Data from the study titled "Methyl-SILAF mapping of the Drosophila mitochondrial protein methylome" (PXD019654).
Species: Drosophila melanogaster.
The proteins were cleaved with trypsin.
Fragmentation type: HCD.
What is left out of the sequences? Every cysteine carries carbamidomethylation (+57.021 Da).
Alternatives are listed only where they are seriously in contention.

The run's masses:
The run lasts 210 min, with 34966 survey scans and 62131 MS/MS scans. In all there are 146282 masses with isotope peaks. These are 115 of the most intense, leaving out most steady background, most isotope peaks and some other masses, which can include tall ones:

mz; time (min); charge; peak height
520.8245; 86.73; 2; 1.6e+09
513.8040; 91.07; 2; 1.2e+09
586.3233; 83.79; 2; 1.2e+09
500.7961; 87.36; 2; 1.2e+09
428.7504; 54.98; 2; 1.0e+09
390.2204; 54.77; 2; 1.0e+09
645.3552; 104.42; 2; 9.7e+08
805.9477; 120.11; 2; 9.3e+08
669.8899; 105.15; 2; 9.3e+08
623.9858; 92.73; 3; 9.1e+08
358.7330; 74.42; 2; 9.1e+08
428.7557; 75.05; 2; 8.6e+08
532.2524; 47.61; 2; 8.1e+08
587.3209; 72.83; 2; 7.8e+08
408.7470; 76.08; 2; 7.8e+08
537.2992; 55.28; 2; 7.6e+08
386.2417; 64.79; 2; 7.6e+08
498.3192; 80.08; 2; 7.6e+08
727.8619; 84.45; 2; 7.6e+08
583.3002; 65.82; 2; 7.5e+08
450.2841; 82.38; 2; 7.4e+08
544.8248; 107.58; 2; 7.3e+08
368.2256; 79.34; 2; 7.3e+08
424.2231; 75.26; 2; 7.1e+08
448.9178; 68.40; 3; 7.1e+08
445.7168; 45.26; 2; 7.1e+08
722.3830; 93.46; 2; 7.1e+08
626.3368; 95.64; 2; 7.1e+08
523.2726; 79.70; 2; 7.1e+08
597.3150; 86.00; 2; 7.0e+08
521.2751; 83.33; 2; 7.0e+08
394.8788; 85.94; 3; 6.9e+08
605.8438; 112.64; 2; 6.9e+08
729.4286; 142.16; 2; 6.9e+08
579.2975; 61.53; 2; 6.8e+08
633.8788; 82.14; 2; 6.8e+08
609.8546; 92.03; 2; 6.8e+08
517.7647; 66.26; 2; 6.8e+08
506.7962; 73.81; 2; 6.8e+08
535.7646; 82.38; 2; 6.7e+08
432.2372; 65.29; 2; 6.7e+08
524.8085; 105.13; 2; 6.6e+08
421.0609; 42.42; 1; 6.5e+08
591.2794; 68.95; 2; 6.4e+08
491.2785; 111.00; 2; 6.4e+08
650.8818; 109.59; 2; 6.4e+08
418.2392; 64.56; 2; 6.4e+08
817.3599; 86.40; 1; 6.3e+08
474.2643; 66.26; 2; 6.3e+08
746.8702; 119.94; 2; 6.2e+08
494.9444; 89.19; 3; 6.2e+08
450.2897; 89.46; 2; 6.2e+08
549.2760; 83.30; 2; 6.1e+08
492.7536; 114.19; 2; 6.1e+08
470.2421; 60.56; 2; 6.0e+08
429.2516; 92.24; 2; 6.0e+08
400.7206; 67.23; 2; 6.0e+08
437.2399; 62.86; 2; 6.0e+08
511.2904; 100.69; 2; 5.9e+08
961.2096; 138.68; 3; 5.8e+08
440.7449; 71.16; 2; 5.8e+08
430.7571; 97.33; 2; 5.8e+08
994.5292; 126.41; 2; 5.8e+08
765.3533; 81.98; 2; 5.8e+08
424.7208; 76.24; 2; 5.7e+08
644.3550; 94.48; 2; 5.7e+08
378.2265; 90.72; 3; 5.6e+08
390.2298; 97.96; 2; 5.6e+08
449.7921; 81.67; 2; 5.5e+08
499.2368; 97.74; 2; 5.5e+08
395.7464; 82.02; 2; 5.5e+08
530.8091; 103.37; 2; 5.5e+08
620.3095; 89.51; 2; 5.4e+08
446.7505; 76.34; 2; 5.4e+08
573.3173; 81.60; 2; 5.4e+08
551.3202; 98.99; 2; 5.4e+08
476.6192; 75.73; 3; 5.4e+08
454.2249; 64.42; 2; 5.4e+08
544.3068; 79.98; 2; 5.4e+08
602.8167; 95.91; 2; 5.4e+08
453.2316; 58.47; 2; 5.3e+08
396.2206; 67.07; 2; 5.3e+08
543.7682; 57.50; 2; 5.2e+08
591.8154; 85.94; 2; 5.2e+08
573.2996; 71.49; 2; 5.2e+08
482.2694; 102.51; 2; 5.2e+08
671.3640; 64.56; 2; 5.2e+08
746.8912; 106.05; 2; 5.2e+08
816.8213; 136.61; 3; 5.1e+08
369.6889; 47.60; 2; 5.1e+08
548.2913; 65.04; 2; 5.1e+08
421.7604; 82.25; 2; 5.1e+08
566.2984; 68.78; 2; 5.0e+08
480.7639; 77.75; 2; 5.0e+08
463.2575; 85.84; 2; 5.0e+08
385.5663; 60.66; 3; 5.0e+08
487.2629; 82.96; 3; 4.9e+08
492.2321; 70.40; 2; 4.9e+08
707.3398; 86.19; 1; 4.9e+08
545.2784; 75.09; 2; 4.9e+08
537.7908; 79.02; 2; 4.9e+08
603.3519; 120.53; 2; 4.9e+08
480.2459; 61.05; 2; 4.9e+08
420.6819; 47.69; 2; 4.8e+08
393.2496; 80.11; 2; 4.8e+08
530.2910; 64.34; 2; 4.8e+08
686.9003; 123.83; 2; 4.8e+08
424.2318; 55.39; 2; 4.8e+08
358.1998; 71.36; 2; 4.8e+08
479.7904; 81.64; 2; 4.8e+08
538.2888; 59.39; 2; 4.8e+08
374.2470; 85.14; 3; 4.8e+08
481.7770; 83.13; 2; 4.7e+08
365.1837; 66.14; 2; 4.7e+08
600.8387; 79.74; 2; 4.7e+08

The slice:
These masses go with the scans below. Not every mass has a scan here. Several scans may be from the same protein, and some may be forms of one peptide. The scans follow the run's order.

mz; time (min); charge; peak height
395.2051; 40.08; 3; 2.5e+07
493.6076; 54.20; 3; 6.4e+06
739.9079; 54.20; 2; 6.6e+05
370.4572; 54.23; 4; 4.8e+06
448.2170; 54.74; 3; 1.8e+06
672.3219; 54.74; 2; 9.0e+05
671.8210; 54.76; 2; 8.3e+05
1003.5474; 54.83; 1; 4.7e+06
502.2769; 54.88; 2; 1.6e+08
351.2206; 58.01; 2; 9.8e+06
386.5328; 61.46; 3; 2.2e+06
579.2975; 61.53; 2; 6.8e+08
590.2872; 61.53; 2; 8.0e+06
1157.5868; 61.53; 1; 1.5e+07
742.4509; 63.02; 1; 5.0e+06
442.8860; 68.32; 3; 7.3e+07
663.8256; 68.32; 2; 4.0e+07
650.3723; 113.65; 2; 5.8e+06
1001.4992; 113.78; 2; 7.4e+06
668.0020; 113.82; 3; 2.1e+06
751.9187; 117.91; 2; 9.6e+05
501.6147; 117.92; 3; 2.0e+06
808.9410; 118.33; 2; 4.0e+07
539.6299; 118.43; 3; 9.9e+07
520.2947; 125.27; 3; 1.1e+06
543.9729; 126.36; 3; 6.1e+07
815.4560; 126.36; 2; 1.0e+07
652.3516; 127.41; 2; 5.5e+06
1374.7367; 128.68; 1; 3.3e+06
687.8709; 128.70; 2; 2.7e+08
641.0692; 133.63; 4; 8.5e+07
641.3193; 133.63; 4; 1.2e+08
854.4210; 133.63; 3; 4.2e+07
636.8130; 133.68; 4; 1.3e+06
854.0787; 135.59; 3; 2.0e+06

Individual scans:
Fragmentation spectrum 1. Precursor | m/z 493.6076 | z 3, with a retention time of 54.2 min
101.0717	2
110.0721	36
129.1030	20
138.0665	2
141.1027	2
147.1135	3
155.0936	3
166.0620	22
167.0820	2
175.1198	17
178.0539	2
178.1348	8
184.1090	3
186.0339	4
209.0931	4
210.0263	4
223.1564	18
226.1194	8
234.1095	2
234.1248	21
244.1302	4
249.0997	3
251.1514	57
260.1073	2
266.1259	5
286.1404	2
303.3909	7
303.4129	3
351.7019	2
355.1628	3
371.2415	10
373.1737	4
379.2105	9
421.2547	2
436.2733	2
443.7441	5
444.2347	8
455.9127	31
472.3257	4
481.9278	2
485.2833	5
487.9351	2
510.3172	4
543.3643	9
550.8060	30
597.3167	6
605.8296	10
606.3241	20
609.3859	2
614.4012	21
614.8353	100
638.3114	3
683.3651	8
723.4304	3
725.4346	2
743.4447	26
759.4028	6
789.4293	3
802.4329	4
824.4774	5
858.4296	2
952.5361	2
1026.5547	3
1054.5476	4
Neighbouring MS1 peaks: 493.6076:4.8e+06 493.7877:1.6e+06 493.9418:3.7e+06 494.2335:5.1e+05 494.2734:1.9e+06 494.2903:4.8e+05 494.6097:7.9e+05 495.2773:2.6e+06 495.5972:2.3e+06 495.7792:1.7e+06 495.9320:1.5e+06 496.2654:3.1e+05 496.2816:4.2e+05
Leading candidate: LHQMQTNVRPVR - 0.99
Source protein: Transmembrane protein 192 (B5RJF0)
Fragment ions: y10 2+ (614.84), b2 (251.15), immonium H (110.07), y11 3+ (455.91), y9 2+ (550.81), y10-NH3 2+ (606.32), a2 (223.16), y1 (175.12), y10-H2O 2+ (605.83), y3 (371.24), b3 (379.21), y11 2+ (683.37), int HQ (266.13), y8 2+ (485.28), y7-NH3 (824.48), y4-NH3 (510.32), y6-NH3 (723.43), b5 (638.31), y5-NH3 (609.39), y8-NH3 (952.54), immonium Q (101.07), precursor-NH3 3+ (487.94), int QM (260.11), y7 2+ (421.25)
Likely also present: DKEAAIIAR (2+, m/z 493.79): b2 (244.13), b3 (373.17), y4 (472.33), y5 (543.36), y6 (614.40), y7 (743.44)

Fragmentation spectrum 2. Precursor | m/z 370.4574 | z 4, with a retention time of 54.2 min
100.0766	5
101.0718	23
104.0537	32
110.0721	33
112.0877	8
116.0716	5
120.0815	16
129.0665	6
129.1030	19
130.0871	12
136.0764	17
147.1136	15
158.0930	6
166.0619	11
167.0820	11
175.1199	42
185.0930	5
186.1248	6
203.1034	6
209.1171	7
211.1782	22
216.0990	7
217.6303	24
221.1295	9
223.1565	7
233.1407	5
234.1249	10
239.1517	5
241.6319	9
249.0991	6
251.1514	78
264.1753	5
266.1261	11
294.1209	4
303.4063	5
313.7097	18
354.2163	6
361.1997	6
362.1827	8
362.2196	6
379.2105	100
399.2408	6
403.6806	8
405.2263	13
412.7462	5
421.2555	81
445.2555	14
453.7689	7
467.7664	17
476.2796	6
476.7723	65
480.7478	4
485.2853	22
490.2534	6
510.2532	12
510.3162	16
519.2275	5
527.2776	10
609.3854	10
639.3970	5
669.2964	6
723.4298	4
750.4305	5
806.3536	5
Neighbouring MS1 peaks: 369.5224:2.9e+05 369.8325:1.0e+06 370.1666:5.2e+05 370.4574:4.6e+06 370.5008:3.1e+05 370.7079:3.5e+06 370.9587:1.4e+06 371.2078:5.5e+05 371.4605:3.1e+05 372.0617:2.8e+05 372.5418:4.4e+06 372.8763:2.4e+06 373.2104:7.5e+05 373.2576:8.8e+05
Same neutral mass as scan 1, in a different charge state and at about the same time. Recurring here: that scan's b2, b3, y1, y7 2+ and y8 2+.
Leading candidate: LHQMQTNVRPVR - 0.99
Source protein: Transmembrane protein 192 (B5RJF0)
Fragment ions: b3 (379.21), y7 2+ (421.26), b2 (251.15), y8-NH3 2+ (476.77), y1 (175.12), immonium H (110.07), immonium M (104.05), immonium Q (101.07), y8 2+ (485.29), y5 2+ (313.71), y4-NH3 (510.32), b4 (510.25), int HQ (266.13), y5-NH3 (609.39), b3-NH3 (362.18), immonium R-NH3 (112.09), a2 (223.16), int TN (216.10), b3-H2O (361.20), y6-NH3 2+ (362.22), y3 2+ (186.12), y8-H2O 2+ (476.28), y3-NH3 (354.22), y1-NH3 (158.09), b2-H2O (233.14), y7-NH3 2+ (412.75), y4 2+ (264.18), y6-NH3 (723.43)

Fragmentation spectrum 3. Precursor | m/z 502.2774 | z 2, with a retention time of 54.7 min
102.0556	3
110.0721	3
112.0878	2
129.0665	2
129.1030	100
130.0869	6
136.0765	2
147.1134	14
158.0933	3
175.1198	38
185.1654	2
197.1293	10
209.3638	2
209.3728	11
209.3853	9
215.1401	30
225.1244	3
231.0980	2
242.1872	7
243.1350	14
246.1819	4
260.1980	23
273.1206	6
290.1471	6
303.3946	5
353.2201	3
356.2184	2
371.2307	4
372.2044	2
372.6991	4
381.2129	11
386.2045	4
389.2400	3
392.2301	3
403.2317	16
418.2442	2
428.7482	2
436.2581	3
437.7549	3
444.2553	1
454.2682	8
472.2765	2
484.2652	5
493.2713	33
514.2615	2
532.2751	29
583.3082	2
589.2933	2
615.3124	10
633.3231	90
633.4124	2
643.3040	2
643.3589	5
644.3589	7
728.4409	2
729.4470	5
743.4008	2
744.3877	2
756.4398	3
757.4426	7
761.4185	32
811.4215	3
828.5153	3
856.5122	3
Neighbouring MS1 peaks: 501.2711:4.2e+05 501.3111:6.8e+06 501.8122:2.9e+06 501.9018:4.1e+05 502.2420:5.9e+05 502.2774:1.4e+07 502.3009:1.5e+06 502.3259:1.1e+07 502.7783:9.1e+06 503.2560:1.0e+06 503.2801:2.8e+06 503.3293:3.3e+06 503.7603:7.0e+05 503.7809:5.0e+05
Leading candidate: ELKTELDR - 0.99
Source protein: ATP synthase-coupling factor 6, mitochondrial (ATPsynCF6, Q24407)
Fragment ions: y5 (633.32), y1 (175.12), precursor-H2O 2+ (493.27), y6 (761.42), a2 (215.14), y4 (532.28), y3 (403.23), b2 (243.14), y6 2+ (381.21), y5-H2O (615.31), b4-H2O (454.27), int LK (242.19), y2 (290.15), y2-NH3 (273.12), y6-NH3 2+ (372.70), b3 (371.23), y3-NH3 (386.20), b3-H2O (353.22), b2-H2O (225.12), y1-NH3 (158.09), y7 2+ (437.75), b7-H2O (811.42), a1 (102.06), y6-NH3 (744.39), y4-H2O (514.26), y7-H2O 2+ (428.75), immonium R-NH3 (112.09), int TE (231.10), b5-H2O (583.31), b4 (472.28), y6-H2O (743.40), y6-H2O 2+ (372.20)

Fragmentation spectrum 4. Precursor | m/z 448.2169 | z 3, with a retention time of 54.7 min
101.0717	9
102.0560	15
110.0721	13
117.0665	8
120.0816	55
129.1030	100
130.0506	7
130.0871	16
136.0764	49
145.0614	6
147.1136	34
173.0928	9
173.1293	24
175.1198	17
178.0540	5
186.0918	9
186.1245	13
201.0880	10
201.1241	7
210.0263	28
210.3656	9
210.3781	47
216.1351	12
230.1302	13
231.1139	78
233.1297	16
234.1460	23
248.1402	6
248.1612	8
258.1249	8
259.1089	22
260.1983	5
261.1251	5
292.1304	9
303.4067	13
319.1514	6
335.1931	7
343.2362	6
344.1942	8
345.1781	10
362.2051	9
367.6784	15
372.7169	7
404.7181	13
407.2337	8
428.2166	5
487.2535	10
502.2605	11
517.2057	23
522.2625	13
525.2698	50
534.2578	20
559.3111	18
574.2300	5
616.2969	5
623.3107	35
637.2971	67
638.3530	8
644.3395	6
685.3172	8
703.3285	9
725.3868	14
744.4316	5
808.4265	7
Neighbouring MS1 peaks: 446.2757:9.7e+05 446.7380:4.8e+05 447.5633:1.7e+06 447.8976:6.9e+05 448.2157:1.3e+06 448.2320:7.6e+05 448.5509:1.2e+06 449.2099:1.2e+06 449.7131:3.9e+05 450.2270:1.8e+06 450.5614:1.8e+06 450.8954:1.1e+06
Leading candidate: QFGSDGKTDM(+15.99)LK - 0.99
Source protein: ATP synthase-coupling factor 6, mitochondrial (ATPsynCF6, Q24407)
Fragment ions: y1-H2O (129.10), immonium F (120.08), y5 (623.31), y1 (147.11), b5-H2O (517.21), b2-NH3 (259.11), y10 2+ (534.26), y5-CH4SO (559.31), y1-NH3 (130.09), y7 2+ (404.72), y4 (522.26), y10-CH4SO 2+ (502.26), int KTD (345.18), a1 (101.07), int FGS (292.13), b2-H2O (258.12), y3 (407.23), y7-CH4SO 2+ (372.72), y7 (808.43), y3-CH4SO (343.24), a2 (248.14), b6-H2O (574.23), y2 (260.20), y7-CH4SO (744.43)

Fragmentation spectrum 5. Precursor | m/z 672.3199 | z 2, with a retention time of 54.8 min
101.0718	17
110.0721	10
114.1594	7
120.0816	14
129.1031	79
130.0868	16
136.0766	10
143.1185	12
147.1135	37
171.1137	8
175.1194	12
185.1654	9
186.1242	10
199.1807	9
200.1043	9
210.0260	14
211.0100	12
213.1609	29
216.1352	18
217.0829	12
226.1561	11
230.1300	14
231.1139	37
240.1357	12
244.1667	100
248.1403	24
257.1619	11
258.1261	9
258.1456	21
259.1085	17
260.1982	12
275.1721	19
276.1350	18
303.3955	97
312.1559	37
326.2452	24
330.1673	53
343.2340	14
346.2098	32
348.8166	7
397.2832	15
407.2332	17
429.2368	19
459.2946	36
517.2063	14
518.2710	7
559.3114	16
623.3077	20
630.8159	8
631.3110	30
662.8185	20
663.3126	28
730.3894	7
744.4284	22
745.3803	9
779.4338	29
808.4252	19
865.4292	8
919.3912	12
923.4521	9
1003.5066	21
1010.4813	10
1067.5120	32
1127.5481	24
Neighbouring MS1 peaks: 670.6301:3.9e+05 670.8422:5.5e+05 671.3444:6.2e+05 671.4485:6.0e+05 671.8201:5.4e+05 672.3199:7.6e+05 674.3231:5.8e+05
Leading candidate: QFGSDGKTDM(+15.99)LK via the M+1 peak - 0.90
Source protein: ATP synthase-coupling factor 6, mitochondrial (ATPsynCF6, Q24407)
Fragment ions: y1-H2O (129.10), y1 (147.11), y10 (1067.51), precursor-NH3 2+ (663.31), a2 (248.14), y7-CH4SO (744.43), y10-CH4SO (1003.51), y5 (623.31), precursor-H2O 2+ (662.82), y7 (808.43), b2 (276.14), y3 (407.23), a1 (101.07), b2-NH3 (259.11), y1-NH3 (130.09), y5-CH4SO (559.31), y3-CH4SO (343.23), b5-H2O (517.21), immonium F (120.08), y2 (260.20), y9 (1010.48), y8 (923.45), b2-H2O (258.13)

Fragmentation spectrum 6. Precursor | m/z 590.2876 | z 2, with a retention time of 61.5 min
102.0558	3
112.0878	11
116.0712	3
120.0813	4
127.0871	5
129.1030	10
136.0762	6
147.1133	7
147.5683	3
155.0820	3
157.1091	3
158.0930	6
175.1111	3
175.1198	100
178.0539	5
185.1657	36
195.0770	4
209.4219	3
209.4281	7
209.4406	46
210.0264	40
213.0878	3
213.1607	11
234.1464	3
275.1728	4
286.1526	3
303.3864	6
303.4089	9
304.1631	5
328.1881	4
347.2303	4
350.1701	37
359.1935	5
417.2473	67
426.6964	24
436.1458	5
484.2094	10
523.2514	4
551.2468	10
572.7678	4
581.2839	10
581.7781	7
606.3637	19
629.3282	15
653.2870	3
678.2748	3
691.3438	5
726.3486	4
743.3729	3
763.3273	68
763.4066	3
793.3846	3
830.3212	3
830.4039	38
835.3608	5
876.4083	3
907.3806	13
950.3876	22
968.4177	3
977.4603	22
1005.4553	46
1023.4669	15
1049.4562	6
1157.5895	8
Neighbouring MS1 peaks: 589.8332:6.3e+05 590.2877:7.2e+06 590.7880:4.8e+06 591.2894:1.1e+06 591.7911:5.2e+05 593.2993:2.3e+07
Leading candidate: LVDSNPDIER + a sodium ion in place of a proton (+21.982 Da) (site open) - 0.90
Source protein: ATP synthase-coupling factor 6, mitochondrial (ATPsynCF6, Q24407)
Fragment ions: y1 (175.12), b7 (763.33), y3 (417.25), b9 (1005.46), y7 (830.40), b3 (350.17), a2 (185.17), a9 (977.46), y8-NH3 (950.39), y5 (629.33), immonium R-NH3 (112.09), b2 (213.16), b5 (551.25), y8 2+ (484.21), precursor-H2O 2+ (581.28), precursor-NH3 2+ (581.78), y9-NH3 (1049.46), y1-NH3 (158.09), int D(+21.98)SNP (436.15), y2 (304.16), y6-NH3 (726.35), a5 (523.25), b8 (876.41), y1-H2O (157.11), y2-H2O (286.15), int PD (213.09), y6 (743.37), immonium E (102.06)

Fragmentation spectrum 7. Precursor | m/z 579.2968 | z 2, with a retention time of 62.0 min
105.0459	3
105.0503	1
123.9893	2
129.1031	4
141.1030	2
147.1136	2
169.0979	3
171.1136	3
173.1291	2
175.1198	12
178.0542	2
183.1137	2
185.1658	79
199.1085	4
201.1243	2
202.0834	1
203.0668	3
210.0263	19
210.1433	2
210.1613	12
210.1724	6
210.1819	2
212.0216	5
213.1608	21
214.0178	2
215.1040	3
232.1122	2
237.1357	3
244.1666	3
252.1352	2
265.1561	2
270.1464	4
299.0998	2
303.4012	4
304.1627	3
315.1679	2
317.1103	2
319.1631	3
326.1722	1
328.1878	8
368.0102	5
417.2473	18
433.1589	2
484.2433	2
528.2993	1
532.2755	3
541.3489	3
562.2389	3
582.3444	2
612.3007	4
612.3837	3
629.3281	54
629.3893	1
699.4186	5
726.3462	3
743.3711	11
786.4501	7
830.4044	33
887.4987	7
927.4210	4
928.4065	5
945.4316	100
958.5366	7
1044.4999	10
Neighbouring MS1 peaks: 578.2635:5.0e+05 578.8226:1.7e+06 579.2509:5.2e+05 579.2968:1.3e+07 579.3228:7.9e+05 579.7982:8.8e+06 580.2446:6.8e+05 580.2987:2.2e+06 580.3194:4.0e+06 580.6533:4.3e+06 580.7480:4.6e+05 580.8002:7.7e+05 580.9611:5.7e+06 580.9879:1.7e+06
Against scan 6, the neutral mass is about 21.98 Da lighter. Recurring here: scan 6's b2, y1, y2, y3, y5, y6 and y7. Moved by the same mass: that scan's b3 to 328.19.
Leading candidate: LVDSNPDIER - 0.99
Source protein: ATP synthase-coupling factor 6, mitochondrial (ATPsynCF6, Q24407)
Fragment ions: y8 (945.43), a2 (185.17), y5 (629.33), y7 (830.40), b2 (213.16), y3 (417.25), y1 (175.12), y6 (743.37), y9 (1044.50), b3 (328.19), y8-NH3 (928.41), y8-H2O (927.42), y5-NH3 (612.30), y2 (304.16), y4 (532.28), y6-NH3 (726.35), int VD (215.10), int DS (203.07), int DSN (317.11), y5 2+ (315.17), int DSN-H2O (299.10), int PDI (326.17), int SN (202.08)

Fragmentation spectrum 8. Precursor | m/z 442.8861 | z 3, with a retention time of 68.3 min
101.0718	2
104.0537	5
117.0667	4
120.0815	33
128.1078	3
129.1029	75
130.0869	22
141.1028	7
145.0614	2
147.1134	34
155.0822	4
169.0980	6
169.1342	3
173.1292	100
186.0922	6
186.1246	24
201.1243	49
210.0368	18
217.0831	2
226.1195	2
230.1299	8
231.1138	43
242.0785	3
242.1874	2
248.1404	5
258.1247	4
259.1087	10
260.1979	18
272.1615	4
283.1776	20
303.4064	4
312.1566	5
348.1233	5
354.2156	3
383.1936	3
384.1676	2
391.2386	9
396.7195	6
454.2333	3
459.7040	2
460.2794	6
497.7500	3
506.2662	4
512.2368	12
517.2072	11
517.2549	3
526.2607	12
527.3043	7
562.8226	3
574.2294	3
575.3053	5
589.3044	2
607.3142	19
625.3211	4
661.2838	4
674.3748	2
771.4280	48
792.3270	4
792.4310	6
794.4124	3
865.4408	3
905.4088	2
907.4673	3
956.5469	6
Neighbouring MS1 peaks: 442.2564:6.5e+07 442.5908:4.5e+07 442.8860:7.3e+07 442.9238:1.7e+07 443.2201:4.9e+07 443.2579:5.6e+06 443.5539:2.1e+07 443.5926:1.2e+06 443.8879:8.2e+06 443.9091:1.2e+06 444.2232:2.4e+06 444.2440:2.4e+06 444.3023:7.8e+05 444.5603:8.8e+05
Compared with scan 4, the neutral mass is about 15.99 Da lighter. The peaks in common include scan 4's y1 and y2. Shifted by that mass, divided by the ion's charge: that scan's y3 to 391.24, y4 to 506.27, y5 to 607.31, y7 to 792.43, y7 2+ to 396.72.
Leading candidate: QFGSDGKTDMLK - 0.99
Source protein: ATP synthase-coupling factor 6, mitochondrial (ATPsynCF6, Q24407)
Fragment ions: y1-H2O (129.10), y1 (147.11), immonium F (120.08), y1-NH3 (130.09), y5 (607.31), y2 (260.20), y10 2+ (526.26), b5-H2O (517.21), b2-NH3 (259.11), y3 (391.24), y7 2+ (396.72), y7 (792.43), a2 (248.14), immonium M (104.05), int TDM (348.12), y4 (506.27), b2-H2O (258.12), y8 (907.47), b6-H2O (574.23), y8 2+ (454.23), y9 2+ (497.75), y10-H2O 2+ (517.25), a1 (101.07), y5-H2O (589.30), b9-H2O 2+ (459.70), y2-H2O (242.19)
Likely also present: SLAPGKPVDAEIK (3+, m/z 442.26): b2 (201.12), b3 (272.16), y4 (460.28), y5 (575.31), y6 (674.37), y7 (771.43), y9 (956.55)

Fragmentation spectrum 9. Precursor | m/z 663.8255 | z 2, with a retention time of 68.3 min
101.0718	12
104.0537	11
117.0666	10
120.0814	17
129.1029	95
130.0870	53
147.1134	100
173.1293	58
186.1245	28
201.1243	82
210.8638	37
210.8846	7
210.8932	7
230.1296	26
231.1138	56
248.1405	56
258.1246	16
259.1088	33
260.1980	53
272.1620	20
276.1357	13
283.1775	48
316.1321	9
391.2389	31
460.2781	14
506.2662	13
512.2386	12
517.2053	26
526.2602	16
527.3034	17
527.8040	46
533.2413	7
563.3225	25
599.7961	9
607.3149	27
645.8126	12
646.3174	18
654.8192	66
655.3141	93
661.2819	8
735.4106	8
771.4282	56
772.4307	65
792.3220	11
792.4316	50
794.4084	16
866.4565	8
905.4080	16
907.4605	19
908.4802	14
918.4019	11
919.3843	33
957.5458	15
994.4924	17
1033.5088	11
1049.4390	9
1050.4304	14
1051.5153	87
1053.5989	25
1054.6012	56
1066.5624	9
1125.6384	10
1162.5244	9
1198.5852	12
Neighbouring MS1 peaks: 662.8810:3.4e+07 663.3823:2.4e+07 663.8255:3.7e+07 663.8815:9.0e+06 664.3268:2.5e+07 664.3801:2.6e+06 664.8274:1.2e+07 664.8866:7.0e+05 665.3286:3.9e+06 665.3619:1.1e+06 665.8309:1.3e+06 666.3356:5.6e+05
The same neutral mass as scan 8, at another charge and at about the same time. Recurring here: that scan's y1, y2, y3, y4, y5, y7, y8 and y10 2+.
Leading candidate: QFGSDGKTDMLK - 0.99
Source protein: ATP synthase-coupling factor 6, mitochondrial (ATPsynCF6, Q24407)
Fragment ions: y1 (147.11), y1-H2O (129.10), precursor-NH3 2+ (655.31), y10 (1051.52), precursor-H2O 2+ (654.82), a2 (248.14), y1-NH3 (130.09), y2 (260.20), y7 (792.43), b9-NH3 (919.38), b2-NH3 (259.11), y3 (391.24), int GK (186.12), y5 (607.31), b5-H2O (517.21), y8 (907.46), immonium F (120.08), y9 (994.49), b2-H2O (258.12), y10 2+ (526.26), b10-NH3 (1050.43), b2 (276.14), y4 (506.27), y11 (1198.59), a1 (101.07), immonium M (104.05), b9-H2O (918.40), y10-H2O (1033.51), y11 2+ (599.80), b10-H2O (1049.44), b3-NH3 (316.13), b11-H2O (1162.52), y6 (735.41)
Likely also present: SLAPGKPVDAEIK (2+, m/z 662.88): b2 (201.12), b3 (272.16), y4 (460.28), y7 (771.43), y10 (1053.60)

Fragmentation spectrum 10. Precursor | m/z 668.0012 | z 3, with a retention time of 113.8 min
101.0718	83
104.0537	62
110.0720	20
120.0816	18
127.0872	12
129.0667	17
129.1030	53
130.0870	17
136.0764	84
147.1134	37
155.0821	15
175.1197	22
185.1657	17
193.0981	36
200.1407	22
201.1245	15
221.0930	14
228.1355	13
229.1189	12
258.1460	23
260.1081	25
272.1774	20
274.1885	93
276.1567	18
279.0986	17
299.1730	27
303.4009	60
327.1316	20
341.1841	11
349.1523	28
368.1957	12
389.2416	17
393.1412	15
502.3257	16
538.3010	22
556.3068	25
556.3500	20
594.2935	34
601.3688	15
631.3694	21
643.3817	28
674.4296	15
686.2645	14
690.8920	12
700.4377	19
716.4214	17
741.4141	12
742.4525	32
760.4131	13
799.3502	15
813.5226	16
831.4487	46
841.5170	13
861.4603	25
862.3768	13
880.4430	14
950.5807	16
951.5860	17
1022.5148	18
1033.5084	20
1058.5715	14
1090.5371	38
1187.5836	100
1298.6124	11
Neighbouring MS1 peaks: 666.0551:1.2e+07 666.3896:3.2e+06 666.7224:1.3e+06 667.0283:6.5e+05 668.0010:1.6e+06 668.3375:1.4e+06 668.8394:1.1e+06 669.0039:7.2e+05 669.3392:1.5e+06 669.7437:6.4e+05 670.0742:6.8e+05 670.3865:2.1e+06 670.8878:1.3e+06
Leading candidate: AGGSLGLMQPGGDTEELLEK - 0.99
Source protein: Transmembrane protein 192 (B5RJF0)
Fragment ions: y11 (1187.58), a2 (101.07), immonium M (104.05), y1-H2O (129.10), y10 (1090.54), y1 (147.11), y11 2+ (594.29), y7 (861.46), b7 (556.31), y2-H2O (258.15), b7-H2O (538.30), y5 (631.37), int PGGD (327.13), y9 (1033.51), y2 (276.16), b2 (129.07), y3 (389.24), y1-NH3 (130.09), y4 (502.33), y6 (760.41), b5-H2O (368.20), y12-NH3 (1298.61)

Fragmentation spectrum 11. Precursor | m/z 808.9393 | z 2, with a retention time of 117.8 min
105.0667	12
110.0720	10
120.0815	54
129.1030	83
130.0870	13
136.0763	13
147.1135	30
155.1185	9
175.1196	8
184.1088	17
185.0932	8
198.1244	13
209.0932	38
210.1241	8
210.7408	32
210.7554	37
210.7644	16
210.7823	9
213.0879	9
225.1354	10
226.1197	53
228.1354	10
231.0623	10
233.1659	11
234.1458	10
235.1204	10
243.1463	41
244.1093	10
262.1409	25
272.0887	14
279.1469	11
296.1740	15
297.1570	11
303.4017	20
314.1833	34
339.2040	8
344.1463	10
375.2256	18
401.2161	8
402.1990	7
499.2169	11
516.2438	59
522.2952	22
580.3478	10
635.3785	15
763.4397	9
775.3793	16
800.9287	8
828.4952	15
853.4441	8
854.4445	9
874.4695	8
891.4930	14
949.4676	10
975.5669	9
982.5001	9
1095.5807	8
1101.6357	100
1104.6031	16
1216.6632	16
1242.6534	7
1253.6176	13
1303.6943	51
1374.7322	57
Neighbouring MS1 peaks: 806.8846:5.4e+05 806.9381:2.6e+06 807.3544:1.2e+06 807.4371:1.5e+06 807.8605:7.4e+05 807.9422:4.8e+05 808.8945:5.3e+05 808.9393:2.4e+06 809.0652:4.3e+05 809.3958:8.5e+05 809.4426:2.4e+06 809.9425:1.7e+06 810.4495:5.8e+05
Leading candidate: NKASDPIQQLFLDK - 0.99
Source protein: ATP synthase-coupling factor 6, mitochondrial (ATPsynCF6, Q24407)
Fragment ions: y9 (1101.64), y1-H2O (129.10), b5 (516.24), y12 (1374.73), immonium F (120.08), b2-NH3 (226.12), y11 (1303.69), b2 (243.15), b3 (314.18), y1 (147.11), y2 (262.14), y4 (522.30), y3 (375.23), y10 (1216.66), b3-H2O (296.17), y5 (635.38), y7 (891.49), y1-NH3 (130.09), b3-NH3 (297.16), b5-NH3 (499.22), int PIQQL (580.35), b2-H2O (225.14), y6 (763.44), b9 (982.50), b8 (854.44), int DP (213.09), b10 (1095.58), int DP-CO (185.09), b4 (401.22), y7-NH3 (874.47), int PIQ (339.20), b11 (1242.65), int KASD (402.20)

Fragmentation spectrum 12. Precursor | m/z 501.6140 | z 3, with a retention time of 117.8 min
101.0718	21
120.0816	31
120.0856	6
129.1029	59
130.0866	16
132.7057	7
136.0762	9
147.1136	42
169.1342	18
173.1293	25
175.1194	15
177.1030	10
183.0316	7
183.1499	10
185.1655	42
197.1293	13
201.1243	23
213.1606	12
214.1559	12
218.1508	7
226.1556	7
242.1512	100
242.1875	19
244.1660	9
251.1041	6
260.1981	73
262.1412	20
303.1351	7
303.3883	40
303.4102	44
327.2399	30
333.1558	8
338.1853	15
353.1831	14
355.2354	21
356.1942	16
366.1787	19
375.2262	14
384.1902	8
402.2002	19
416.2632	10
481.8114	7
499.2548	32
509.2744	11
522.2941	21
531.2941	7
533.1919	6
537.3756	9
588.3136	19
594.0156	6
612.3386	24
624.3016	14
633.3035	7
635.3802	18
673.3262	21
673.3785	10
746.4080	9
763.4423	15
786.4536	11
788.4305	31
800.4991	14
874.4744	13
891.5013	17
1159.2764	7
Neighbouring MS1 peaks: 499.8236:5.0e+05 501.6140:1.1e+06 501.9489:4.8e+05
Against scan 11, the neutral mass is about 114.04 Da lighter. Shared peaks include scan 11's y1, y2, y3, y4, y5, y6 and y7. Shifted by that mass: scan 11's b5 to 402.20 (b4 here).
Leading candidate: KASDPIQQLFLDK - 0.99
Source protein: ATP synthase-coupling factor 6, mitochondrial (ATPsynCF6, Q24407)
Fragment ions: y1-H2O (129.10), y1 (147.11), b5 (499.25), immonium F (120.08), b6 (612.34), y4 (522.29), immonium Q (101.07), y2 (262.14), b4 (402.20), y5 (635.38), y7 (891.50), y1-NH3 (130.09), y6 (763.44), y3 (375.23), y7-NH3 (874.47), y6-NH3 (746.41), b4-H2O (384.19)

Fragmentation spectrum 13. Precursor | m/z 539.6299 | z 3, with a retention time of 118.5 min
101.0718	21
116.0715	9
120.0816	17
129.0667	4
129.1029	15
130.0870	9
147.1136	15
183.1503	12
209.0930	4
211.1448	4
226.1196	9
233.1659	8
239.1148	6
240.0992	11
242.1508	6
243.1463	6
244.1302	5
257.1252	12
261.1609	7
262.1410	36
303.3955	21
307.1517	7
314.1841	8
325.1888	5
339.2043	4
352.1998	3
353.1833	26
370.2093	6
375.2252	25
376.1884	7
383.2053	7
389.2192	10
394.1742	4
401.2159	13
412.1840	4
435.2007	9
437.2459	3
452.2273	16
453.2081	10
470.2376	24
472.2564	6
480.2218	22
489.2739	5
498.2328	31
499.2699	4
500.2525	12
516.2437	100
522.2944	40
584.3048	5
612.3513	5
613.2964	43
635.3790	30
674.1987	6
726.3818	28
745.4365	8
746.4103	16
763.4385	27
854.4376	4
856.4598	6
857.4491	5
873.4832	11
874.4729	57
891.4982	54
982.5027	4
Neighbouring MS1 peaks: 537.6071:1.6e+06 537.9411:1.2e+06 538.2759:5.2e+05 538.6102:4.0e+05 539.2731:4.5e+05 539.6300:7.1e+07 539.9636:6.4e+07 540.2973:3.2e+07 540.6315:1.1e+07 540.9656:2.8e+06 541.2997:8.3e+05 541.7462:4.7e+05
Same neutral mass as scan 11, at another charge. Shared peaks include scan 11's b9, y1, y2, y3, y4, y5, y6 and y7.
Leading candidate: NKASDPIQQLFLDK - 0.99
Source protein: ATP synthase-coupling factor 6, mitochondrial (ATPsynCF6, Q24407)
Fragment ions: b5 (516.24), y7-NH3 (874.47), y7 (891.50), b6 (613.30), y4 (522.29), y2 (262.14), b5-H2O (498.23), y5 (635.38), b7 (726.38), y6 (763.44), y3 (375.23), immonium Q (101.07), immonium F (120.08), y6-NH3 (746.41), y1 (147.11), y1-H2O (129.10), b4 (401.22), int QQ (257.13), int PI-CO (183.15), y7-H2O (873.48), int QLF (389.22), b2-NH3 (226.12), y1-NH3 (130.09), b3 (314.18), int LF-CO (233.17), b6 2+ (307.15), int FLD (376.19), int LF (261.16), b4-H2O (383.21), int IQQ (370.21), int IQ (242.15), b2 (243.15), y2-H2O (244.13), int LFLD (489.27), int PIQ (339.20), int PI (211.14), b9 (982.50), b8 (854.44), y7-H2O 2+ (437.25)

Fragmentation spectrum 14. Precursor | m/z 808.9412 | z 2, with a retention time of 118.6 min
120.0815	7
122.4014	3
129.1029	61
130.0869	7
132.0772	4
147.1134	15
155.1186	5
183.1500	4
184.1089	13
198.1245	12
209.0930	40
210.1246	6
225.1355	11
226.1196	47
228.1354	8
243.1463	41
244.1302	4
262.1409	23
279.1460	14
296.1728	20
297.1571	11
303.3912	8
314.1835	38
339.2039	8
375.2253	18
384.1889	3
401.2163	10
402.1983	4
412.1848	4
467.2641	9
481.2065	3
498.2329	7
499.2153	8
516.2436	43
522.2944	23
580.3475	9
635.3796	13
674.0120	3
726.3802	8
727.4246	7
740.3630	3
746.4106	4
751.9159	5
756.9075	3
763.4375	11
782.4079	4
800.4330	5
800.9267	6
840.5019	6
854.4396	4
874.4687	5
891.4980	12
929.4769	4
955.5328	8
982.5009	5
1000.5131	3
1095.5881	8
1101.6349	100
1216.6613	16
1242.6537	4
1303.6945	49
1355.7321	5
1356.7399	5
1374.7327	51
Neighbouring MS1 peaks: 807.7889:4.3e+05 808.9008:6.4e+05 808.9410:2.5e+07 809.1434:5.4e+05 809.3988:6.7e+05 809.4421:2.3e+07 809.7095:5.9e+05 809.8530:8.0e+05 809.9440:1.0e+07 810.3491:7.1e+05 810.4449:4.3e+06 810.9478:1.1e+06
The same neutral mass as scan 13, in a different charge state and at about the same time. Recurring here: that scan's b9, y1, y2, y3, y4, y5, y6 and y7.
Leading candidate: NKASDPIQQLFLDK - 0.99
Source protein: ATP synthase-coupling factor 6, mitochondrial (ATPsynCF6, Q24407)
Fragment ions: y9 (1101.63), y1-H2O (129.10), y12 (1374.73), y11 (1303.69), b2-NH3 (226.12), b5 (516.24), b2 (243.15), b3 (314.18), y2 (262.14), y4 (522.29), b3-H2O (296.17), y3 (375.23), y10 (1216.66), y1 (147.11), y5 (635.38), y7 (891.50), b2-H2O (225.14), y6 (763.44), b3-NH3 (297.16), b4 (401.22), int PIQQ (467.26), int PIQQL (580.35), b5-NH3 (499.22), b10 (1095.59), int PIQ (339.20), b7 (726.38), immonium F (120.08), b5-H2O (498.23), y1-NH3 (130.09), precursor-NH3 2+ (800.43), b9 (982.50), y7-NH3 (874.47), y13 2+ (751.92), b12 isotope (1356.74), b12 (1355.73), b8 (854.44), b11 (1242.65), int KASD (402.20), y6-NH3 (746.41), y2-H2O (244.13), b4-NH3 (384.19)

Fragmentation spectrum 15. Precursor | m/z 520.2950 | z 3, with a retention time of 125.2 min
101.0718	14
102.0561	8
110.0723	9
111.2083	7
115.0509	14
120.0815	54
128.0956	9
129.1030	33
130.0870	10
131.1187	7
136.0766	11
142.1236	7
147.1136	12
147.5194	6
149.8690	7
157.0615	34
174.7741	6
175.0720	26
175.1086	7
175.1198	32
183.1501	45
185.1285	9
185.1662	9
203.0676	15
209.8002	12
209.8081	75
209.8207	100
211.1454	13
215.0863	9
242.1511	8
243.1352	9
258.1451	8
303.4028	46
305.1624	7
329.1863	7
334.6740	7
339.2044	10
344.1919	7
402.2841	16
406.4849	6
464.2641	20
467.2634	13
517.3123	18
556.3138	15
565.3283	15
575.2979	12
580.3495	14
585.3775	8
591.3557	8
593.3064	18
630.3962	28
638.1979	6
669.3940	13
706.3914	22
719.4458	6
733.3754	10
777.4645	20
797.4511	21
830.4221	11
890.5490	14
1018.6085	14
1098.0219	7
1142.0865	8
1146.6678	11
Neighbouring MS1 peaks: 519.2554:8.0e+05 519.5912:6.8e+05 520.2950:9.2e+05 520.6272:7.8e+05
Leading candidate: SDPIQQLFLDKVR - 0.99
Source protein: ATP synthase-coupling factor 6, mitochondrial (ATPsynCF6, Q24407)
Fragment ions: immonium F (120.08), y1 (175.12), y5 (630.40), a2 (175.07), y6 (777.46), y4 (517.31), y3 (402.28), y9-NH3 2+ (565.33), b2 (203.07), int PIQQL (580.35), immonium Q (101.07), y7 (890.55), y8 (1018.61), int PIQQ (467.26), y9 (1146.67), int PIQ (339.20)

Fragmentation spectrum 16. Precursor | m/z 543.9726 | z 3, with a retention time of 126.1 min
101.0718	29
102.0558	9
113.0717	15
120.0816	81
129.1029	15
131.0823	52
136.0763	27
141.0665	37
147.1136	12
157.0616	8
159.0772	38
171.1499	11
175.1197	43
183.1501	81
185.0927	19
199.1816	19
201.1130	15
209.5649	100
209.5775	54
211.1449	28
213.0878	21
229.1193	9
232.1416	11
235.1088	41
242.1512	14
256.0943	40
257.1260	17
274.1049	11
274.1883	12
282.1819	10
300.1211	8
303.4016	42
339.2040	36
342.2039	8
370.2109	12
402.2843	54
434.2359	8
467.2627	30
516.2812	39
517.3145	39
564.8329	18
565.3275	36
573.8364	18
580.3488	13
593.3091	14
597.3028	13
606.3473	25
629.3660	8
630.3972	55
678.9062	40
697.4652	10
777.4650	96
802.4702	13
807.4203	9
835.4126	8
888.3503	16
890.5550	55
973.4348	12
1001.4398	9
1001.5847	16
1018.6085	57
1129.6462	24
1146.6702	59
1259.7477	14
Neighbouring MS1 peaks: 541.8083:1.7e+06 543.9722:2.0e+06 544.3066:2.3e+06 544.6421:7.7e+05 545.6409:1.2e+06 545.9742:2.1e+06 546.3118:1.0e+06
Relative to scan 15, this peptide measures about 71.03 Da heavier. The peaks in common include that scan's y1, y3, y4, y5, y6, y7, y8 and y9. Shifted by that mass: scan 15's b2 to 274.10 (b3 here).
Leading candidate: ASDPIQQLFLDKVR - 0.99
Source protein: ATP synthase-coupling factor 6, mitochondrial (ATPsynCF6, Q24407)
Fragment ions: y6 (777.47), int PI-CO (183.15), immonium F (120.08), y9 (1146.67), y8 (1018.61), y5 (630.40), y7 (890.56), y3 (402.28), a2 (131.08), y1 (175.12), y11 2+ (678.91), b3-H2O (256.09), y4 (517.31), b2 (159.08), b2-H2O (141.07), int PIQ (339.20), y9-NH3 2+ (565.33), int PIQQ (467.26), immonium Q (101.07), int PI (211.14), y9-NH3 (1129.65), int DP (213.09), int DP-CO (185.09), y9-H2O 2+ (564.83), y9 2+ (573.84), int QQ (257.13), y8-NH3 (1001.58), int IQ (242.15), y10 (1259.75), int PIQQL (580.35), int IQQ (370.21), y2 (274.19), b3 (274.10), int LD (229.12), int SDP (300.12)

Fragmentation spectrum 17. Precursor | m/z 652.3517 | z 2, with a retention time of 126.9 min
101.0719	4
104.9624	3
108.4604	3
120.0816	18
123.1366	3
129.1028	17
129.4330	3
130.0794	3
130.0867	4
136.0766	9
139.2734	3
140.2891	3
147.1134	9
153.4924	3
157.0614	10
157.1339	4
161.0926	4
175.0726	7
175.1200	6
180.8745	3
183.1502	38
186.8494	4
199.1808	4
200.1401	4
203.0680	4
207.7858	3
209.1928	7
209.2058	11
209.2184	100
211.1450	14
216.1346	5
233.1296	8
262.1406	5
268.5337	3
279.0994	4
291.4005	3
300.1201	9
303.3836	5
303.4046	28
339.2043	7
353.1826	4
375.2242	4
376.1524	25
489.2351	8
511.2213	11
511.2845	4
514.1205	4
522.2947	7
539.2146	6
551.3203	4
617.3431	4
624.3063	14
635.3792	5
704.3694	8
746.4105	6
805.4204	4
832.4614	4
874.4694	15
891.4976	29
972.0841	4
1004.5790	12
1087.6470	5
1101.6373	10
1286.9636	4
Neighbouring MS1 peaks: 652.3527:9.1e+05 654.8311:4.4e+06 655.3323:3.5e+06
Compared with scan 12, the neutral mass is about 199.13 Da lighter. Recurring here: that scan's y1, y2, y3, y4, y5 and y7. Moved by the same mass: that scan's b4 to 203.07 (b2 here), b5 to 300.12 (b3 here).
Leading candidate: SDPIQQLFLDK - 0.99
Source protein: ATP synthase-coupling factor 6, mitochondrial (ATPsynCF6, Q24407)
Fragment ions: y7 (891.50), immonium F (120.08), y1-H2O (129.10), y7-NH3 (874.47), y8 (1004.58), y9 (1101.64), y1 (147.11), b3 (300.12), y4 (522.29), a2 (175.07), int PIQ (339.20), y6-NH3 (746.41), y2 (262.14), y5 (635.38), y9 2+ (551.32), y3 (375.22), y1-NH3 (130.09), immonium Q (101.07), b2 (203.07)

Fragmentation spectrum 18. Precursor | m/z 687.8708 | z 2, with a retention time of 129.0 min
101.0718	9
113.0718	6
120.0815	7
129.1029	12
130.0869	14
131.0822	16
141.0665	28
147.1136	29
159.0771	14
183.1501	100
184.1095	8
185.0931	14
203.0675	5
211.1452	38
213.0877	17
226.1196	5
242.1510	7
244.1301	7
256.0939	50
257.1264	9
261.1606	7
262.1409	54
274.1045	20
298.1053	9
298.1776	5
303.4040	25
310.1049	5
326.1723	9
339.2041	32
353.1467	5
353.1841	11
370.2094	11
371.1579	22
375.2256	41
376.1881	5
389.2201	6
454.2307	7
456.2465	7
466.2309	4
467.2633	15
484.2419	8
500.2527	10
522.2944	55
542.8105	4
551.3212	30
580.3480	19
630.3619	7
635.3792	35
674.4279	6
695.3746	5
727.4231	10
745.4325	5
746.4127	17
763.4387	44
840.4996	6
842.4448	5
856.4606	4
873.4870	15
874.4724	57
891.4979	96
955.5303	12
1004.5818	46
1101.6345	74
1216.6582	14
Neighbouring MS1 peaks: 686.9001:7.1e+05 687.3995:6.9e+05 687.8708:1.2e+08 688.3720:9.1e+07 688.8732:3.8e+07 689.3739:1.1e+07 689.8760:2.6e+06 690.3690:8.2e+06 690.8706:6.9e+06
Relative to scan 17, the neutral mass is about 71.04 Da heavier. The peaks in common include scan 17's y2, y3, y4, y5, y7, y8, y9 and y9 2+. Shifted by that mass: scan 17's b2 to 274.10 (b3 here), b3 to 371.16 (b4 here).
Leading candidate: ASDPIQQLFLDK - 0.99
Source protein: ATP synthase-coupling factor 6, mitochondrial (ATPsynCF6, Q24407)
Fragment ions: int PI-CO (183.15), y7 (891.50), y9 (1101.63), y7-NH3 (874.47), y4 (522.29), y2 (262.14), b3-H2O (256.09), y8 (1004.58), y6 (763.44), y3 (375.23), int PI (211.15), y5 (635.38), int PIQ (339.20), y9 2+ (551.32), y1 (147.11), b2-H2O (141.07), b4 (371.16), b3 (274.10), int PIQQL (580.35), y6-NH3 (746.41), int DP (213.09), a2 (131.08), y7-H2O (873.49), int PIQQ (467.26), b2 (159.08), y10 (1216.66), int DP-CO (185.09), y1-NH3 (130.09), y1-H2O (129.10), int IQQ (370.21), immonium Q (101.07), int DPI (326.17), int QQ (257.13), b5 (484.24), int LF (261.16), int IQ (242.15), a5 (456.25), immonium F (120.08), y2-H2O (244.13), int DPIQ (454.23), int QLF (389.22), int SD (203.07), b4-H2O (353.15), int FLD (376.19), y6-H2O (745.43), y9-NH3 2+ (542.81), b5-H2O (466.23)

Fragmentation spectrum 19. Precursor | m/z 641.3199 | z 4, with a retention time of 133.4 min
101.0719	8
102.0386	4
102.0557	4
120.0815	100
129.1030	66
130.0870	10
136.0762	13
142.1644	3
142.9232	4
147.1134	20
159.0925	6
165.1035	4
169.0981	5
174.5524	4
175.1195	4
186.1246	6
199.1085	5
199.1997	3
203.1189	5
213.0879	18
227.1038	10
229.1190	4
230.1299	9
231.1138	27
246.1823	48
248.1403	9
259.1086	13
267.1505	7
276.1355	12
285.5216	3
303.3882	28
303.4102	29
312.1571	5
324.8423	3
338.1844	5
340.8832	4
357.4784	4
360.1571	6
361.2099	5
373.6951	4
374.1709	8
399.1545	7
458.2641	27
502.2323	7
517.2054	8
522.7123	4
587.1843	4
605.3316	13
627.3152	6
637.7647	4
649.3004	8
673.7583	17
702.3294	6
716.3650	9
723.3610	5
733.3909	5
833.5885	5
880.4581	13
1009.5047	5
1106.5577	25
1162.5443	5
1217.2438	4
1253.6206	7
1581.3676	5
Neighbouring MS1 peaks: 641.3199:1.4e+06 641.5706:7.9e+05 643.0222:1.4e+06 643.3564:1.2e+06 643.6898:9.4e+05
Leading candidate: QFGSDGKTDMLKFPEFQFPDVK via the M+1 peak - 0.99
Source protein: ATP synthase-coupling factor 6, mitochondrial (ATPsynCF6, Q24407)
Fragment ions: immonium F (120.08), y1-H2O (129.10), y2 (246.18), y4 (458.26), y9 (1106.56), y1 (147.11), int PD (213.09), y5 (605.33), y7 (880.46), b2-NH3 (259.11), b2 (276.14), int PE (227.10), y1-NH3 (130.09), a2 (248.14), y6-NH3 (716.37), b5-H2O (517.21), int PEFQF (649.30), a1 (101.07), int FPE (374.17), int PEFQ (502.23), y10 (1253.62), int FPD (360.16), int GK (186.12), b7-H2O (702.33), y10 2+ (627.32), y6 (733.39), int PDV (312.16), int PE-CO (199.11), y3 (361.21), y8 (1009.50), immonium E (102.06)

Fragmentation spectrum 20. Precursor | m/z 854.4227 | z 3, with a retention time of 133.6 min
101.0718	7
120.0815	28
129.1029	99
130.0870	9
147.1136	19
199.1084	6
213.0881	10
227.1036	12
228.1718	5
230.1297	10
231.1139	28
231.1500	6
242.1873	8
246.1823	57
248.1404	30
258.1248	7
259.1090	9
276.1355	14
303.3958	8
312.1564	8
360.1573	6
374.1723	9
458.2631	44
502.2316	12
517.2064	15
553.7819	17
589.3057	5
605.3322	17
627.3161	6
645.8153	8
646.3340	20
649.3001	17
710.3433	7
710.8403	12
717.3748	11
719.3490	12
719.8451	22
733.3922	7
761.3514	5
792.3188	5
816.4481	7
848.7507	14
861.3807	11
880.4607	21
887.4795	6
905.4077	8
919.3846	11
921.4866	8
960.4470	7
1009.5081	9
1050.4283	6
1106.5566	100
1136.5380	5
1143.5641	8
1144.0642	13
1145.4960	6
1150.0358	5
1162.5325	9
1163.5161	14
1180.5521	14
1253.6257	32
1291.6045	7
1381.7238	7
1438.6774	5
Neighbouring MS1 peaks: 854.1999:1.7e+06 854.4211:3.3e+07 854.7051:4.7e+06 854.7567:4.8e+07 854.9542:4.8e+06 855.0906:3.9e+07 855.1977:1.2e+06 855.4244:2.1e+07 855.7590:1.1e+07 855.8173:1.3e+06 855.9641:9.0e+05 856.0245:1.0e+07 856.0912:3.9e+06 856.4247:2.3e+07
Against scan 9, the neutral mass is about 1234.61 Da heavier. Shared peaks include scan 9's b2 and y1. Shifted by that mass, divided by the ion's charge: that scan's y10 2+ to 1143.56 (y20 2+ here).
Leading candidate: QFGSDGKTDMLKFPEFQFPDVK - 0.99
Source protein: ATP synthase-coupling factor 6, mitochondrial (ATPsynCF6, Q24407)
Fragment ions: y9 (1106.56), y1-H2O (129.10), y2 (246.18), y4 (458.26), y10 (1253.63), a2 (248.14), immonium F (120.08), b13-NH3 2+ (719.85), y7 (880.46), y1 (147.11), y9 2+ (553.78), int PEFQF (649.30), y5 (605.33), b5-H2O (517.21), b11-NH3 (1163.52), b2 (276.14), precursor-NH3 3+ (848.75), y20 2+ isotope (1144.06), int PE (227.10), b13-H2O 2+ (719.35), int PEFQ (502.23), b9-NH3 (919.38), int PD (213.09), b2-NH3 (259.11), int FPE (374.17), y1-NH3 (130.09), b11-H2O (1162.53), y8 (1009.51), b12-H2O 2+ (645.82), int LK (242.19), y20 2+ (1143.56), int PDV (312.16), b2-H2O (258.12), b12-NH3 (1291.60), y11 (1381.72), y6 (733.39), a1 (101.07), int FPD (360.16), int PE-CO (199.11), b10-NH3 (1050.43), y10 2+ (627.32), b13-NH3 (1438.68), b20-NH3 2+ (1150.04), y2-H2O (228.17)

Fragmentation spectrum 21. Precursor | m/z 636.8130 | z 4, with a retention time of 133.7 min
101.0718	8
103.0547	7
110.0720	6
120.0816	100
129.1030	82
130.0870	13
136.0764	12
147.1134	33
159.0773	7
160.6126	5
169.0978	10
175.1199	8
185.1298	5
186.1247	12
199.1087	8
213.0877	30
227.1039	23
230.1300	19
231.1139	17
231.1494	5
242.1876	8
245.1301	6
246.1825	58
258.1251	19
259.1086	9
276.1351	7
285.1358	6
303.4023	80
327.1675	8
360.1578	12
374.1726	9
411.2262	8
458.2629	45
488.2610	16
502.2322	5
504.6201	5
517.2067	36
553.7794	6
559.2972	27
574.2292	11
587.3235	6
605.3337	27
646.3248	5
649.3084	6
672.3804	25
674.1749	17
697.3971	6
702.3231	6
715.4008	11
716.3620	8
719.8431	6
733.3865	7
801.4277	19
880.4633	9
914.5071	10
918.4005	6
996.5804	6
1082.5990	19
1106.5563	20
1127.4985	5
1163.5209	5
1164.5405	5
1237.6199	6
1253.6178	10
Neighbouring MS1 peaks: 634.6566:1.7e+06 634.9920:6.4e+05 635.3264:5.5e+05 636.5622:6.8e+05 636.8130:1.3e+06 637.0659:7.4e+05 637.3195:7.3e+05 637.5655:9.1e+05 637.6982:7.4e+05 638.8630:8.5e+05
Relative to scan 20, the neutral mass is about 17.02 Da lighter. The peaks in common include that scan's y2, y4, y5, y6, y7, y9, y9 2+ and y10. Moved by the same mass: that scan's b2 to 259.11.
Leading candidate: (-17.03)-QFGSDGKTDMLKFPEFQFPDVK - 0.90
Source protein: ATP synthase-coupling factor 6, mitochondrial (ATPsynCF6, Q24407)
Fragment ions: immonium F (120.08), y1-H2O (129.10), y2 (246.18), y4 (458.26), b10-NH3 2+ (517.21), y1 (147.11), y5 (605.33), y9 (1106.56), a2 (231.11), y1-NH3 (130.09), int DML (360.16), y10 (1253.62), b2 (259.11), y7 (880.46), int FPE (374.17), y6-NH3 (716.36), immonium Q (101.07), y6 (733.39), b13 2+ (719.84), y5-H2O (587.32), y9 2+ (553.78), b11 (1163.52), int PEFQ (502.23)

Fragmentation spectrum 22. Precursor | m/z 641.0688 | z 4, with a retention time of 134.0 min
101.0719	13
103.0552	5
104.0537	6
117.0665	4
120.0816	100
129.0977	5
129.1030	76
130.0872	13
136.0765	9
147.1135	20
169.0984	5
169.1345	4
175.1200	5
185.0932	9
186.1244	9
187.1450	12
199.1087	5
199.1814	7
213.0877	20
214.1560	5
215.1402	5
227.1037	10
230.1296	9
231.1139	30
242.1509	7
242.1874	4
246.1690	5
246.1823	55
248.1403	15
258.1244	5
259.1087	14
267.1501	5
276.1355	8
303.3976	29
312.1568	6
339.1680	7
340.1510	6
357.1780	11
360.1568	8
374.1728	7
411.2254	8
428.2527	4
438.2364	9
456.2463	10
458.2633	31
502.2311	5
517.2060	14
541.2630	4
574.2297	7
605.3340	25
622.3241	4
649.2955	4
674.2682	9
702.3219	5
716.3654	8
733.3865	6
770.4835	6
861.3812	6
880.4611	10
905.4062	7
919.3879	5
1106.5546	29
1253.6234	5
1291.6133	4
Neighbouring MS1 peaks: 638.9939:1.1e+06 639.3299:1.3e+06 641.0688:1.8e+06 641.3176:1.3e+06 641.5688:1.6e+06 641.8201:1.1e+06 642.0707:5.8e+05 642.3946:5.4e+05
The same neutral mass as scan 20, in a different charge state and at about the same time. Recurring here: that scan's y1, y2, y4, y5, y6, y7, y9 and y10.
Leading candidate: QFGSDGKTDMLKFPEFQFPDVK - 0.90
Source protein: ATP synthase-coupling factor 6, mitochondrial (ATPsynCF6, Q24407)
Fragment ions: immonium F (120.08), y1-H2O (129.10), y2 (246.18), y4 (458.26), y9 (1106.55), y5 (605.33), y1 (147.11), int PD (213.09), a2 (248.14), b5-H2O (517.21), b2-NH3 (259.11), y1-NH3 (130.09), a1 (101.07), y7 (880.46), int PE (227.10), int PD-CO (185.09), int GK (186.12), b2 (276.14), int FPD (360.16), y6-NH3 (716.37), int FPE (374.17), b6-H2O (574.23), int PDV (312.16), immonium M (104.05), y6 (733.39), int PEFQ (502.23), b2-H2O (258.12), b9-NH3 (919.39), int PE-CO (199.11), y10 (1253.62), b7-H2O (702.32), b12-NH3 (1291.61), int LK (242.19)

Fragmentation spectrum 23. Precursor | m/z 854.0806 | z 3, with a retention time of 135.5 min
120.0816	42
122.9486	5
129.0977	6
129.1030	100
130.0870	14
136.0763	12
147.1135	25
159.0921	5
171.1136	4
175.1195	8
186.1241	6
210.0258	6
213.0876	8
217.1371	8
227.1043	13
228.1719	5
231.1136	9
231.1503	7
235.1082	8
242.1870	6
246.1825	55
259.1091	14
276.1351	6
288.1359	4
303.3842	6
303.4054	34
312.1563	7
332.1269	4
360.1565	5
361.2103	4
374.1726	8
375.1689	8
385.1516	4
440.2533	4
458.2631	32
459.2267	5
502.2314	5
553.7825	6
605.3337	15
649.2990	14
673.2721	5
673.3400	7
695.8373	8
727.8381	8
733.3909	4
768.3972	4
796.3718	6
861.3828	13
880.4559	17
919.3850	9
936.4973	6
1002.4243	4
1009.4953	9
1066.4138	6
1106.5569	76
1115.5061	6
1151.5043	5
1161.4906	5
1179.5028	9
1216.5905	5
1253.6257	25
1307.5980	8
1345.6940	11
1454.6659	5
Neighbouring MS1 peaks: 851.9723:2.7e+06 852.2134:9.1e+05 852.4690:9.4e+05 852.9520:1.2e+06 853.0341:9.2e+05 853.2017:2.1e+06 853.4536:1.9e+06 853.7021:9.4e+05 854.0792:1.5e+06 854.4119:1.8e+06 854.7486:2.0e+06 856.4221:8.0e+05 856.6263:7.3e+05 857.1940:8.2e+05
Relative to scan 21, the neutral mass is about 16.00 Da heavier. The peaks in common include scan 21's y2, y4, y5, y6, y7, y9, y9 2+ and y10. Moved by the same mass, divided by the ion's charge: that scan's b11 to 1179.50, b13 2+ to 727.84.
Leading candidate: (-17.03)-QFGSDGKTDM(+15.99)LKFPEFQFPDVK - 0.99
Source protein: ATP synthase-coupling factor 6, mitochondrial (ATPsynCF6, Q24407)
Fragment ions: y1-H2O (129.10), y9 (1106.56), y2 (246.18), immonium F (120.08), y4 (458.26), y10 (1253.63), y1 (147.11), y7 (880.46), y5 (605.33), b2 (259.11), int PEFQF (649.30), y1-NH3 (130.09), int PE (227.10), a2 (231.11), y8 (1009.50), b9 (919.39), b11 (1179.50), b12 (1307.60), b13 2+ (727.84), int FPE (374.17), int PD (213.09), int PDV (312.16), y9 2+ (553.78), b10 (1066.41), int FQ (276.14), b11-CH4SO (1115.51), int GK (186.12), int LK (242.19), y2-H2O (228.17), a11 (1151.50), b13 (1454.67), b11-H2O (1161.49), y21-NH3 2+ (1216.59), int PEFQ (502.23), int FPD (360.16), int FPDV (459.23), y4-H2O (440.25), b10-CH4SO (1002.42), y6 (733.39), b4-H2O (385.15), a3 (288.14), y3 (361.21)

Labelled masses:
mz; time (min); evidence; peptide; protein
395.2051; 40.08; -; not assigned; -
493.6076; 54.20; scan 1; LHQMQTNVRPVR; Transmembrane protein 192 (B5RJF0)
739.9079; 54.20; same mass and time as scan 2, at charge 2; LHQMQTNVRPVR; Transmembrane protein 192 (B5RJF0)
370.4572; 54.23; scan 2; LHQMQTNVRPVR; Transmembrane protein 192 (B5RJF0)
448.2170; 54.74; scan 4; QFGSDGKTDM(+15.99)LK; ATPsynCF6
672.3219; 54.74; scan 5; QFGSDGKTDM(+15.99)LK via the M+1 peak; ATPsynCF6
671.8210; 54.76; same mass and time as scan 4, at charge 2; QFGSDGKTDM(+15.99)LK; ATPsynCF6
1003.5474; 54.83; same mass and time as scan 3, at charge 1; ELKTELDR; ATPsynCF6
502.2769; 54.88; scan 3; ELKTELDR; ATPsynCF6
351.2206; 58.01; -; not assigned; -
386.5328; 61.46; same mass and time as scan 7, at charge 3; LVDSNPDIER; ATPsynCF6
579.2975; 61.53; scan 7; LVDSNPDIER; ATPsynCF6
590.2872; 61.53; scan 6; LVDSNPDIER and a sodium ion in place of a proton (+21.982 Da), position not fixed by the fragments; ATPsynCF6
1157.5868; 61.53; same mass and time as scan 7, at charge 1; LVDSNPDIER; ATPsynCF6
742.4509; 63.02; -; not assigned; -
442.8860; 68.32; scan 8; QFGSDGKTDMLK; ATPsynCF6
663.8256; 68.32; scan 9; QFGSDGKTDMLK; ATPsynCF6
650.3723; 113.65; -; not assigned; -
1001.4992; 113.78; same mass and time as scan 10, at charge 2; AGGSLGLMQPGGDTEELLEK; Transmembrane protein 192 (B5RJF0)
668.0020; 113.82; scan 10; AGGSLGLMQPGGDTEELLEK; Transmembrane protein 192 (B5RJF0)
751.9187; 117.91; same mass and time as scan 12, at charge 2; KASDPIQQLFLDK; ATPsynCF6
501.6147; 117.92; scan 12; KASDPIQQLFLDK; ATPsynCF6
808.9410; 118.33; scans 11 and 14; NKASDPIQQLFLDK; ATPsynCF6
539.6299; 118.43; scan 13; NKASDPIQQLFLDK; ATPsynCF6
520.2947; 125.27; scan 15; SDPIQQLFLDKVR; ATPsynCF6
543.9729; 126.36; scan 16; ASDPIQQLFLDKVR; ATPsynCF6
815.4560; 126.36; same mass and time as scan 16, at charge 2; ASDPIQQLFLDKVR; ATPsynCF6
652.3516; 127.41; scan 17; SDPIQQLFLDK; ATPsynCF6
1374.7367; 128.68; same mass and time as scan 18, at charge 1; ASDPIQQLFLDK; ATPsynCF6
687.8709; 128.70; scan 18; ASDPIQQLFLDK; ATPsynCF6
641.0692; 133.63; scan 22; QFGSDGKTDMLKFPEFQFPDVK; ATPsynCF6
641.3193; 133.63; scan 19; QFGSDGKTDMLKFPEFQFPDVK via the M+1 peak; ATPsynCF6
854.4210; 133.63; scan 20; QFGSDGKTDMLKFPEFQFPDVK; ATPsynCF6
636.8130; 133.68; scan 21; (-17.03)-QFGSDGKTDMLKFPEFQFPDVK; ATPsynCF6
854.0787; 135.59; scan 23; (-17.03)-QFGSDGKTDM(+15.99)LKFPEFQFPDVK; ATPsynCF6

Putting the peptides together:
- Scans 1, 2 and 10: 2 peptides of Transmembrane protein 192 (B5RJF0). These scans cover residues 228-247 and 266-277 of its 282 residues.
- Scans 3, 4, 5, 6, 7, 8, 9, 11, 12, 13, 14, 15, 16, 17, 18, 19, 20, 21, 22 and 23: 10 peptides of ATP synthase-coupling factor 6, mitochondrial (ATPsynCF6, Q24407). These scans cover residues 29-44, 55-72 and 76-97 of its 106 residues.